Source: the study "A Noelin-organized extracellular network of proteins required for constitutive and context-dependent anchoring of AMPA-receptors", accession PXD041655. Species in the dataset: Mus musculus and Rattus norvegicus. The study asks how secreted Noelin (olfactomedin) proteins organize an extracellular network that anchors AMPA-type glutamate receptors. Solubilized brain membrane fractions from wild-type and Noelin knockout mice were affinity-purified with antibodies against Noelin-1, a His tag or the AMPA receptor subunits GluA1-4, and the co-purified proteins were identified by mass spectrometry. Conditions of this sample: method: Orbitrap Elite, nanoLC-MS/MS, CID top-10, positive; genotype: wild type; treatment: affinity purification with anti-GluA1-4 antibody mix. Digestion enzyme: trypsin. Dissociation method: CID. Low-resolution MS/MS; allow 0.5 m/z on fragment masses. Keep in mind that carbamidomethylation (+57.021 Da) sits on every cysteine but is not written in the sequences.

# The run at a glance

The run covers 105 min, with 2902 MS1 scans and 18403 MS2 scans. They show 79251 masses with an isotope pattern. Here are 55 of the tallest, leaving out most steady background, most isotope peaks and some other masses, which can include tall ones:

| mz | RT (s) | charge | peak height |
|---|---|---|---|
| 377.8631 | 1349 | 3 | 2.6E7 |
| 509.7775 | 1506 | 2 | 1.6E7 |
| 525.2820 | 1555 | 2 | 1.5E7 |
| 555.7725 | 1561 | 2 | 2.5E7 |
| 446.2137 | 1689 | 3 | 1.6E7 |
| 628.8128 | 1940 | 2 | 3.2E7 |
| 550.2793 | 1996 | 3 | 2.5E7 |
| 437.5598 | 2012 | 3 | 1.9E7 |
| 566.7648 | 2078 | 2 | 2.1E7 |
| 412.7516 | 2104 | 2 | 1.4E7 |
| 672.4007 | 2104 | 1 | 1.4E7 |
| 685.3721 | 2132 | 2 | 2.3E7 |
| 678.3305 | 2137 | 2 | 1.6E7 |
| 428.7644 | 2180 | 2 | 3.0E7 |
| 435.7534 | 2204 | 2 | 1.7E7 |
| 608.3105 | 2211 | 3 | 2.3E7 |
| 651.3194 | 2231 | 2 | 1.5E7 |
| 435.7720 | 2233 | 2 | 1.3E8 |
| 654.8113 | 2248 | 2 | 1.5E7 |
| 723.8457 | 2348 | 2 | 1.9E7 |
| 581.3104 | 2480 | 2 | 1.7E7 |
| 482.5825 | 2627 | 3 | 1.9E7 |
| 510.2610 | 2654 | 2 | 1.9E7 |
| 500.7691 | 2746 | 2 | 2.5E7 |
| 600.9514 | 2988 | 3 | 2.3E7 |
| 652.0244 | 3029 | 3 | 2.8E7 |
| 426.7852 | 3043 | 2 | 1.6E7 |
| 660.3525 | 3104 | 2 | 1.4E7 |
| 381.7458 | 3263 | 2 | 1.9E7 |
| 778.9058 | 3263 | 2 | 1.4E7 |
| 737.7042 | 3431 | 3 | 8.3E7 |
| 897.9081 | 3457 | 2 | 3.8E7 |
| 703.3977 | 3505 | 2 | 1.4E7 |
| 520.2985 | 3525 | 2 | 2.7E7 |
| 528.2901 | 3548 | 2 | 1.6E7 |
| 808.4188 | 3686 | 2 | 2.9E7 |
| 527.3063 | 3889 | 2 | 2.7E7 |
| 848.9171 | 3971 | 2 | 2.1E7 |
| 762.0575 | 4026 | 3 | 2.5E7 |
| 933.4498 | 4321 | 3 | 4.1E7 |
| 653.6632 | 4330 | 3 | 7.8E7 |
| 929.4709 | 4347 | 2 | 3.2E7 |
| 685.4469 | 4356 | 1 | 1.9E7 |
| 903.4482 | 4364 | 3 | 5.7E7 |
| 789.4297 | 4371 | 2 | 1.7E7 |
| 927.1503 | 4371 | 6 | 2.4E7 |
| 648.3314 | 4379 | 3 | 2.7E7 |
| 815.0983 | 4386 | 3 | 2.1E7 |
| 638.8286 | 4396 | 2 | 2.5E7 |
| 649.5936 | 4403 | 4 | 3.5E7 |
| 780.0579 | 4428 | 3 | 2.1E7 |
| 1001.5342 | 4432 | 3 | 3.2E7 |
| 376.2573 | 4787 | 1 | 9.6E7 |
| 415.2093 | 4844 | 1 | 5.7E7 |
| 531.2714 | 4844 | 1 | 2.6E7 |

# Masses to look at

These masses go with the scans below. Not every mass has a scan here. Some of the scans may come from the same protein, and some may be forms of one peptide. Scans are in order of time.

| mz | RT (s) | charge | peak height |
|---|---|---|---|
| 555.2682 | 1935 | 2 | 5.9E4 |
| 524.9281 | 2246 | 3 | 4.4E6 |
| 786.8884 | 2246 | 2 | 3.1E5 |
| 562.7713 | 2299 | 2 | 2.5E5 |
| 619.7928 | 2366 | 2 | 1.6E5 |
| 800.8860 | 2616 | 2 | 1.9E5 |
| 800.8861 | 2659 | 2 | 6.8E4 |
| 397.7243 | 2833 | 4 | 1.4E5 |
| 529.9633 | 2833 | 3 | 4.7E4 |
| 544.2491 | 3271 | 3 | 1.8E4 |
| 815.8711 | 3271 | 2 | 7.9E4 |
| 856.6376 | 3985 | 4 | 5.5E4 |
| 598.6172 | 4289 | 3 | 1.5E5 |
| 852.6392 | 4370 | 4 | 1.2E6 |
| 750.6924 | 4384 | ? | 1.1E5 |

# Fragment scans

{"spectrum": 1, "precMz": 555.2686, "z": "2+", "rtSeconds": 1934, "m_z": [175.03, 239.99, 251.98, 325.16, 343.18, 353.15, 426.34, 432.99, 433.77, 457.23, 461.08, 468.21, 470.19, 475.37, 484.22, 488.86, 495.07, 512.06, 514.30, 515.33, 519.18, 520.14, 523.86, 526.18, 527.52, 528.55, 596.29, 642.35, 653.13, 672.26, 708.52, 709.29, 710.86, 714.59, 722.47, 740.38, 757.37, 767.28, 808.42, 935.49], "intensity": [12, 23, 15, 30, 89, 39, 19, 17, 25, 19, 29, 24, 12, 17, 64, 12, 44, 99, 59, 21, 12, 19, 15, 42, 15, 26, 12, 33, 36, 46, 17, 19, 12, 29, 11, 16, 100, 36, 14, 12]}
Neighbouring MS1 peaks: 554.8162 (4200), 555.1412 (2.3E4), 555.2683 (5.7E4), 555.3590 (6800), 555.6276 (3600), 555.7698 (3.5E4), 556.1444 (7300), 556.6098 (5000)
Rank 1: [Formyl]-NPIDQGNPAR (prob. 90%)
Source protein: Protein cornichon homolog 2 (Cnih2, O35089)
Assigned peaks: [(175.03, "y1"), (239.99, "b2"), (325.16, "a3 or y3-H2O"), (343.18, "y3"), (353.15, "b3"), (457.23, "y4"), (468.21, "b4"), (475.37, "y9-H2O++"), (484.22, "y9++"), (514.30, "y5"), (515.33, "y5 13C"), (596.29, "b5"), (642.35, "y6"), (653.13, "b6"), (757.37, "y7"), (767.28, "b7"), (935.49, "b9")]

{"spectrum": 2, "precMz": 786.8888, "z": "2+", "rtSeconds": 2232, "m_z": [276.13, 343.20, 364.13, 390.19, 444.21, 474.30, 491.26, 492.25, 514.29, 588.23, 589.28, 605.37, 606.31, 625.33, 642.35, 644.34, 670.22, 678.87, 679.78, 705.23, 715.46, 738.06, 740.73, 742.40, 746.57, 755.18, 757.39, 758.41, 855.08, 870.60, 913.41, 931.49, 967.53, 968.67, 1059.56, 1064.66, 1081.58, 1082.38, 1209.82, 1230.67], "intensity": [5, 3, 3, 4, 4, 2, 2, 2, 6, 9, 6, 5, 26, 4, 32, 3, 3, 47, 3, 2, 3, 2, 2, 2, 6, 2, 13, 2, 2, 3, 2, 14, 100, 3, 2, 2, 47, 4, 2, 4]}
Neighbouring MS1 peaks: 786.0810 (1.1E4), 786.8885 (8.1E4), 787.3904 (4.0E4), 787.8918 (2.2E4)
Against scan 1, the neutral mass is about 463.24 Da heavier. Shared peaks include scan 1's y3, y5, y6 and y7. Moved by the same mass: that scan's b4 to 931.49 (b8 here), b5 to 1059.56 (b9 here), b7 to 1230.67 (b11 here).
Rank 1: TDFKNPIDQGNPAR (prob. 99%)
Source protein: Protein cornichon homolog 2 (Cnih2, O35089)
Assigned peaks: [(343.20, "y3"), (364.13, "b3"), (474.30, "b4-H2O"), (492.25, "b4"), (514.29, "y5"), (588.23, "b5-H2O"), (605.37, "y11++"), (606.31, "b5"), (625.33, "y6-NH3"), (642.35, "y6"), (678.87, "y12++"), (757.39, "y7"), (758.41, "y7 13C"), (870.60, "y8"), (931.49, "b8"), (967.53, "y9"), (968.67, "y9 13C"), (1059.56, "b9"), (1064.66, "y10-NH3"), (1081.58, "y10"), (1230.67, "b11")]

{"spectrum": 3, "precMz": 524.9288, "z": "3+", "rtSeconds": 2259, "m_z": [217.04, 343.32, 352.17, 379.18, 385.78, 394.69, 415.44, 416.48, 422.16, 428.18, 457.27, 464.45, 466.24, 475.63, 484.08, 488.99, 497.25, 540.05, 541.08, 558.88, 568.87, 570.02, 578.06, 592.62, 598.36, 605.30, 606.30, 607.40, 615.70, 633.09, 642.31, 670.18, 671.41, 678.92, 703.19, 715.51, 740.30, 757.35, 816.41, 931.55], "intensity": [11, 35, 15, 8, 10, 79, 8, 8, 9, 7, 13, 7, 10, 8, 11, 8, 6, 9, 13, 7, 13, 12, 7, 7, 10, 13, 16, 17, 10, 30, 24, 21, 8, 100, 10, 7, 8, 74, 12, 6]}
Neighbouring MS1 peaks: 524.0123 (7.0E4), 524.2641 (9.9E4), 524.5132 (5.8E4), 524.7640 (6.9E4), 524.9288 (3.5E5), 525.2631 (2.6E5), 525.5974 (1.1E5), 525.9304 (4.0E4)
Same neutral mass as scan 2, in a different charge state and at about the same time. Shared peaks include that scan's b5, b8, y3, y6, y7, y11++ and y12++.
Rank 1: TDFKNPIDQGNPAR (prob. 99%)
Source protein: Protein cornichon homolog 2 (Cnih2, O35089)
Assigned peaks: [(217.04, "b2"), (343.32, "y3"), (352.17, "b6++"), (379.18, "y7++"), (457.27, "y4"), (466.24, "b8++"), (484.08, "y9++"), (497.25, "y5-NH3"), (541.08, "y10++"), (558.88, "b10++"), (605.30, "y11++"), (606.30, "b5"), (615.70, "b11++"), (642.31, "y6"), (678.92, "y12++"), (703.19, "b6"), (740.30, "y7-NH3"), (757.35, "y7"), (816.41, "b7"), (931.55, "b8")]

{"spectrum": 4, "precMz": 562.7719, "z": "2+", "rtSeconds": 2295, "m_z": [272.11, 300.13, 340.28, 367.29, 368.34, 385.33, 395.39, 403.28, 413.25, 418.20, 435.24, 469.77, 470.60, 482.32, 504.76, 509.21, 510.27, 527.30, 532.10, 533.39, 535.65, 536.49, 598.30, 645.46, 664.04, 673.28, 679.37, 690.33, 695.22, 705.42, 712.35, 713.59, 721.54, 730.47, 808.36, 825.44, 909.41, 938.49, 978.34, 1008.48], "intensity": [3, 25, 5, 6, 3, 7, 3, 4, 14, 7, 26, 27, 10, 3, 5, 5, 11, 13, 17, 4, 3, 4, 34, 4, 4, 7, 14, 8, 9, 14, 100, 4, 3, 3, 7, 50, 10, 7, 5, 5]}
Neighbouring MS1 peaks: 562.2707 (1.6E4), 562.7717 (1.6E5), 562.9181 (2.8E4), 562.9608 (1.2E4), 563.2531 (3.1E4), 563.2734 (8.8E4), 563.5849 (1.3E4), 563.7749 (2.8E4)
Rank 1: ADILNYCQK (prob. 99%)
Source protein: Protein cornichon homolog 2 (Cnih2, O35089)
Assigned peaks: [(272.11, "a3"), (300.13, "b3"), (385.33, "a4"), (395.39, "b4-H2O"), (413.25, "b4"), (418.20, "y3-NH3"), (435.24, "y3"), (469.77, "y7++"), (509.21, "b5-H2O"), (510.27, "b5-NH3"), (527.30, "b5"), (598.30, "y4"), (673.28, "b6-NH3"), (690.33, "b6"), (695.22, "y5-NH3"), (712.35, "y5"), (808.36, "y6-NH3"), (825.44, "y6"), (938.49, "y7"), (978.34, "b8")]

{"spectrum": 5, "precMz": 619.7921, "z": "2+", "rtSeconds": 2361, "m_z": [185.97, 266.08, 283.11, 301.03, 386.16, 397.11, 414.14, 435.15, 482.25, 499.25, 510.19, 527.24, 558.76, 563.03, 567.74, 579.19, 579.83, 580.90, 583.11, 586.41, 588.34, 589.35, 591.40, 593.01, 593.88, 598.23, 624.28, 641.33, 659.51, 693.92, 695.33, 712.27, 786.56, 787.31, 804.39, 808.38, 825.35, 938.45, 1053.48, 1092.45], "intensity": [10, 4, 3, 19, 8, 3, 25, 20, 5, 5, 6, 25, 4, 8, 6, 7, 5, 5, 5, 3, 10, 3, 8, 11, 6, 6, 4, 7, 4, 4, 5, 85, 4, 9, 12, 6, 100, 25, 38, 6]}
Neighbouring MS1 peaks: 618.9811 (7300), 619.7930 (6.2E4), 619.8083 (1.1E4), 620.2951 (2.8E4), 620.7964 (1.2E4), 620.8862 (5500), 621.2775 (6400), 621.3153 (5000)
Against scan 4, this peptide measures about 114.04 Da heavier. Recurring here: scan 4's y3, y4, y5, y6 and y7. Shifted by that mass: that scan's b3 to 414.14 (b4 here), b4 to 527.24 (b5 here), b5 to 641.33 (b6 here), b6 to 804.39 (b7 here), b8 to 1092.45 (b9 here).
Rank 1: NADILNYCQK (prob. 99%)
Source protein: Protein cornichon homolog 2 (Cnih2, O35089)
Assigned peaks: [(185.97, "b2"), (283.11, "b3-H2O"), (301.03, "b3"), (386.16, "a4"), (397.11, "b4-NH3"), (414.14, "b4"), (435.15, "y3"), (499.25, "a5"), (510.19, "b5-NH3"), (527.24, "b5"), (598.23, "y4"), (624.28, "b6-NH3"), (641.33, "b6"), (695.33, "y5-NH3"), (712.27, "y5"), (787.31, "b7-NH3"), (804.39, "b7"), (808.38, "y6-NH3"), (825.35, "y6"), (938.45, "y7"), (1053.48, "y8"), (1092.45, "b9")]

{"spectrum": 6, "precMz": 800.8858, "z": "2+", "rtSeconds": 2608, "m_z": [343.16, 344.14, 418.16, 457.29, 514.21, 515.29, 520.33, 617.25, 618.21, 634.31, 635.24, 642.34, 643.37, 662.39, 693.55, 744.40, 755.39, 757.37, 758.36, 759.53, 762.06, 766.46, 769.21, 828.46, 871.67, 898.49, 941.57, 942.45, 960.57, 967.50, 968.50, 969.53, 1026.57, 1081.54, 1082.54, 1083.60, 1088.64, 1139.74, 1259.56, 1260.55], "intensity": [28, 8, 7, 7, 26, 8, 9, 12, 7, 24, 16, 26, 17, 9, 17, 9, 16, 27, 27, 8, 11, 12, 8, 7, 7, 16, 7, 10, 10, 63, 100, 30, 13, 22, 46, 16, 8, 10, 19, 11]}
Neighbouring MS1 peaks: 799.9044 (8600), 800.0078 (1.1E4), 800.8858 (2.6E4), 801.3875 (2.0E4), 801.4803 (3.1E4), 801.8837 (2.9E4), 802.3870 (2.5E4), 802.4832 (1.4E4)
Against scan 3, this peptide measures about 27.99 Da heavier. Recurring here: scan 3's y3, y4, y6 and y7. Moved by the same mass: scan 3's b5 to 634.31.
Rank 1: TDFK[Formyl]NPIDQGNPAR (prob. 50%); or [Formyl]-TDFKNPIDQGNPAR (prob. 35%); or T[Formyl]DFKNPIDQGNPAR (prob. 5%)
Source protein: Protein cornichon homolog 2 (Cnih2, O35089)
Assigned peaks (first sequence): [(343.16, "y3"), (457.29, "y4"), (514.21, "y5"), (515.29, "y5 13C"), (520.33, "b4"), (617.25, "b5-NH3"), (618.21, "b5-NH3 13C"), (634.31, "b5"), (642.34, "y6"), (757.37, "y7"), (941.57, "b8-H2O"), (942.45, "b8-NH3"), (967.50, "y9"), (1081.54, "y10")]

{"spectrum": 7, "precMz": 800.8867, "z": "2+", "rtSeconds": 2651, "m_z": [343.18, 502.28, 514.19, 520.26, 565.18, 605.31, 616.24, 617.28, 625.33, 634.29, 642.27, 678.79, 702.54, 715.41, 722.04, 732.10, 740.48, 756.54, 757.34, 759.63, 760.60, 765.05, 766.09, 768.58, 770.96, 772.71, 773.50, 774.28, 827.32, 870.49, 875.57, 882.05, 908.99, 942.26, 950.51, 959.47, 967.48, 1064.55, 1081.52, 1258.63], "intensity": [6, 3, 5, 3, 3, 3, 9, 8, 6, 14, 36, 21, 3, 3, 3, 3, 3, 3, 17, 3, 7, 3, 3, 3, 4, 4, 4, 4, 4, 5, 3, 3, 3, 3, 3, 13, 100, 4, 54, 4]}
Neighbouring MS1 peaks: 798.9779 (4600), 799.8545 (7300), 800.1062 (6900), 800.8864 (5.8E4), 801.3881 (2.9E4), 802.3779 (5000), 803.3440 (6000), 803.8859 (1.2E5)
Compared with scan 3, this peptide measures about 27.99 Da heavier. The peaks in common include that scan's y3, y6, y7, y11++ and y12++. Moved by the same mass: scan 3's b5 to 634.29, b8 to 959.47.
Rank 1: [Formyl]-TDFKNPIDQGNPAR (prob. 75%); or T[Formyl]DFKNPIDQGNPAR (prob. 15%)
Source protein: Protein cornichon homolog 2 (Cnih2, O35089)
Assigned peaks (first sequence): [(343.18, "y3"), (502.28, "b4-H2O"), (514.19, "y5"), (520.26, "b4"), (605.31, "y11++"), (616.24, "b5-H2O"), (625.33, "y6-NH3"), (634.29, "b5"), (642.27, "y6"), (678.79, "y12++"), (757.34, "y7"), (827.32, "b7-NH3"), (870.49, "y8"), (950.51, "y9-NH3"), (959.47, "b8"), (967.48, "y9"), (1064.55, "y10-NH3"), (1081.52, "y10"), (1258.63, "b11")]

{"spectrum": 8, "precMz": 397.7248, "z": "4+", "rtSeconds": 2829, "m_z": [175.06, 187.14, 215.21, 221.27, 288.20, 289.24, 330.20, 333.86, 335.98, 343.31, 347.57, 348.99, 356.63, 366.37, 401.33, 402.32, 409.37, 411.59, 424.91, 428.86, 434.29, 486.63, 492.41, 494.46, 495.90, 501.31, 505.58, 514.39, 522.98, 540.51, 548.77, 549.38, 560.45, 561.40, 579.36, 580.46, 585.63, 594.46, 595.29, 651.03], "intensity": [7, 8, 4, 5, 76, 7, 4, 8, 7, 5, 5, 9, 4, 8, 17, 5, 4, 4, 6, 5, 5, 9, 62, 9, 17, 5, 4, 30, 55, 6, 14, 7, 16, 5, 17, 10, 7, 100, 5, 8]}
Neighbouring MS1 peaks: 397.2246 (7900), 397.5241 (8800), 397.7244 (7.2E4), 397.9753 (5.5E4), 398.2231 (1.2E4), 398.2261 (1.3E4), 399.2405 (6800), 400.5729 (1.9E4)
Rank 1: LKNIERICCLLR (prob. 99%)
Source protein: Protein cornichon homolog 2 (Cnih2, O35089)
Assigned peaks: [(175.06, "y1"), (288.20, "y2"), (401.33, "y3"), (402.32, "y3 13C"), (492.41, "y11+++"), (495.90, "y7++"), (514.39, "b8++"), (560.45, "y8++"), (594.46, "b9++"), (651.03, "b10++")]

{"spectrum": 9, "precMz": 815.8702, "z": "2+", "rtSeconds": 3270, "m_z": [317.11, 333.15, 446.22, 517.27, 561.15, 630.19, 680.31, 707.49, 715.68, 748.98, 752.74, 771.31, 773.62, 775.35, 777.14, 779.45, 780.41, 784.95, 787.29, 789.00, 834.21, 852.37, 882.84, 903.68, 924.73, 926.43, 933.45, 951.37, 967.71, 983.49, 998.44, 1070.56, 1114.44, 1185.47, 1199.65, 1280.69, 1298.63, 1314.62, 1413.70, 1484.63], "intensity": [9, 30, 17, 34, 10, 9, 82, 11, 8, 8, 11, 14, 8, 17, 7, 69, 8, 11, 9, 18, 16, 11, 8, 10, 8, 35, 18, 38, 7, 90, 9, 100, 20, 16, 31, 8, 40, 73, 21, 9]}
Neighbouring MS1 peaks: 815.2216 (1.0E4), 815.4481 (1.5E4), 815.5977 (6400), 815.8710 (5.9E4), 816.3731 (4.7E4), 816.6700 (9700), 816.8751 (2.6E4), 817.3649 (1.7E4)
Rank 1: GCVDESGFVYAIGEK (prob. 99%)
Source protein: Brorin (Vwc2, Q8C8N3)
Assigned peaks: [(317.11, "b3"), (333.15, "y3"), (446.22, "y4"), (517.27, "y5"), (561.15, "b5"), (630.19, "b6-H2O"), (680.31, "y6"), (707.49, "y13++"), (779.45, "y7"), (780.41, "y7 13C"), (787.29, "y14++"), (834.21, "b8-H2O"), (852.37, "b8"), (926.43, "y8"), (933.45, "b9-H2O"), (951.37, "b9"), (983.49, "y9"), (1070.56, "y10"), (1114.44, "b10"), (1185.47, "b11"), (1199.65, "y11"), (1280.69, "b12-H2O"), (1298.63, "b12"), (1314.62, "y12"), (1413.70, "y13"), (1484.63, "b14")]

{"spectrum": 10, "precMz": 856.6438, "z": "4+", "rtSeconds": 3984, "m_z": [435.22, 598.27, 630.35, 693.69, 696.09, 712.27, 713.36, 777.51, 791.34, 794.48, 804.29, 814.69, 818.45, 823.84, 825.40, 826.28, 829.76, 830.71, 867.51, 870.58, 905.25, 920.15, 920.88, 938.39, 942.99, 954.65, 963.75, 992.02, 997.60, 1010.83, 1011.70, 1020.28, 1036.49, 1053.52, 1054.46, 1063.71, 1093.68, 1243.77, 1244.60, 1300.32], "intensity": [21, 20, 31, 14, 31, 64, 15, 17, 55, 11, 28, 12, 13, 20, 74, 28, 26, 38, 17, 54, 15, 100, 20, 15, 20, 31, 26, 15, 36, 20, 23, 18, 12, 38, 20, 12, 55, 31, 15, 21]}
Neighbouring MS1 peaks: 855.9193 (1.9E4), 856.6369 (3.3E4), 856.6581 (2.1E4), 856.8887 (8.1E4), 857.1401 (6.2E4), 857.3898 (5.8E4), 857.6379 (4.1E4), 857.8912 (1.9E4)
Against scan 5, the neutral mass is about 2184.98 Da heavier. Recurring here: that scan's y3, y4, y5, y6, y7 and y8.
Rank 1: YFHRPADGSEVMYDAVSIM[Oxidation]NADILNYCQK (prob. 90%)
Source protein: Protein cornichon homolog 2 (Cnih2, O35089)
Assigned peaks: [(435.22, "y3"), (598.27, "y4"), (630.35, "b11++"), (696.09, "b12++"), (712.27, "y5"), (713.36, "y5 13C"), (777.51, "b13++"), (791.34, "b21+++"), (825.40, "y6"), (826.28, "y6 13C"), (829.76, "b22+++"), (870.58, "b15++"), (920.15, "b16++"), (938.39, "y7"), (942.99, "b25+++"), (954.65, "b17-H2O++"), (963.75, "b17++"), (1020.28, "b18++"), (1036.49, "y8-NH3"), (1053.52, "y8"), (1054.46, "y8 13C"), (1093.68, "b19++"), (1243.77, "b22++"), (1300.32, "b23++")]

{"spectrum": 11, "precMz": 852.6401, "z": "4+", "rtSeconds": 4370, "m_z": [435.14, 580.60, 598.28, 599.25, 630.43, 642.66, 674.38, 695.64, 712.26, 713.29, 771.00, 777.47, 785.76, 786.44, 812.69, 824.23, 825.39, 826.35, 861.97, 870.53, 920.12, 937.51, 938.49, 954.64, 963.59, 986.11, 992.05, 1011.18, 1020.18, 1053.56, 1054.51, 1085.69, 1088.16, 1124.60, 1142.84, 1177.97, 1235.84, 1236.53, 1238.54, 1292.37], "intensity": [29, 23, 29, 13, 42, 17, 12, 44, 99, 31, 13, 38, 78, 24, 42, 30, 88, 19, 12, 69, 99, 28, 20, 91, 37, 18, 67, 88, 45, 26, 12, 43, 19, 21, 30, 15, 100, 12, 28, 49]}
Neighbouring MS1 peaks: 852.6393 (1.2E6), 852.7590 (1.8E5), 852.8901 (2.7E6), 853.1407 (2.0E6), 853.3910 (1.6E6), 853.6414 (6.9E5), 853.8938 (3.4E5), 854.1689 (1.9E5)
Against scan 10, the neutral mass is about 16.01 Da lighter. Recurring here: scan 10's b17++, b18++, y3, y4, y5, y6, y7 and y8. Shifted by that mass, divided by the ion's charge: scan 10's b19++ to 1085.69, b22++ to 1235.84, b22+++ to 824.23, b23++ to 1292.37, b25+++ to 937.51.
Rank 1: YFHRPADGSEVMYDAVSIMNADILNYCQK (prob. 99%)
Source protein: Protein cornichon homolog 2 (Cnih2, O35089)
Assigned peaks: [(435.14, "y3"), (580.60, "b15+++ or b10++"), (598.28, "y4"), (599.25, "y4 13C"), (630.43, "b11++"), (642.66, "b17+++"), (712.26, "y5"), (713.29, "y5 13C"), (777.47, "b13++"), (785.76, "b21+++ or y13++"), (824.23, "b22+++"), (825.39, "y6"), (826.35, "y6 13C"), (870.53, "y15++ or b15++"), (920.12, "b16++"), (937.51, "b25+++"), (938.49, "y7"), (954.64, "b17-H2O++"), (963.59, "b17++"), (992.05, "b26+++"), (1011.18, "b18-H2O++"), (1020.18, "b18++"), (1053.56, "y8"), (1054.51, "y8 13C"), (1085.69, "b19++"), (1088.16, "b28+++"), (1124.60, "y9 or y19++"), (1142.84, "b20++"), (1177.97, "b21++"), (1235.84, "b22++"), (1238.54, "y10"), (1292.37, "b23++")]

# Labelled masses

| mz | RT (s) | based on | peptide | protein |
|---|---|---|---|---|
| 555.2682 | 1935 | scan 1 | [Formyl]-NPIDQGNPAR | Cnih2 |
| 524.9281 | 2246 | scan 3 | TDFKNPIDQGNPAR | Cnih2 |
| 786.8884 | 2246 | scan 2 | TDFKNPIDQGNPAR | Cnih2 |
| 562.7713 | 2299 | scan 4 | ADILNYCQK | Cnih2 |
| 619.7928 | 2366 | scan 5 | NADILNYCQK | Cnih2 |
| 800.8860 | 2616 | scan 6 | TDFK[Formyl]NPIDQGNPAR (site uncertain) | Cnih2 |
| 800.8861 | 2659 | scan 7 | [Formyl]-TDFKNPIDQGNPAR (site uncertain) | Cnih2 |
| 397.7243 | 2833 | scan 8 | LKNIERICCLLR | Cnih2 |
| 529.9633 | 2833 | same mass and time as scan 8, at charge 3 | LKNIERICCLLR | Cnih2 |
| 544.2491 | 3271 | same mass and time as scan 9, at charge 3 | GCVDESGFVYAIGEK | Vwc2 |
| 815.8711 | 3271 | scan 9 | GCVDESGFVYAIGEK | Vwc2 |
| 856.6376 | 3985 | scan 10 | YFHRPADGSEVMYDAVSIM[Oxidation]NADILNYCQK | Cnih2 |
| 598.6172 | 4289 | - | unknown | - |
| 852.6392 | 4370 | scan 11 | YFHRPADGSEVMYDAVSIMNADILNYCQK | Cnih2 |
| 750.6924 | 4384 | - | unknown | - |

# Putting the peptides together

- Scans 1, 2, 3, 4, 5, 6, 7, 8, 10 and 11: 6 peptides of Protein cornichon homolog 2 (Cnih2, O35089). These scans cover residues 36-49, 54-65 and 105-133 of its 160 residues.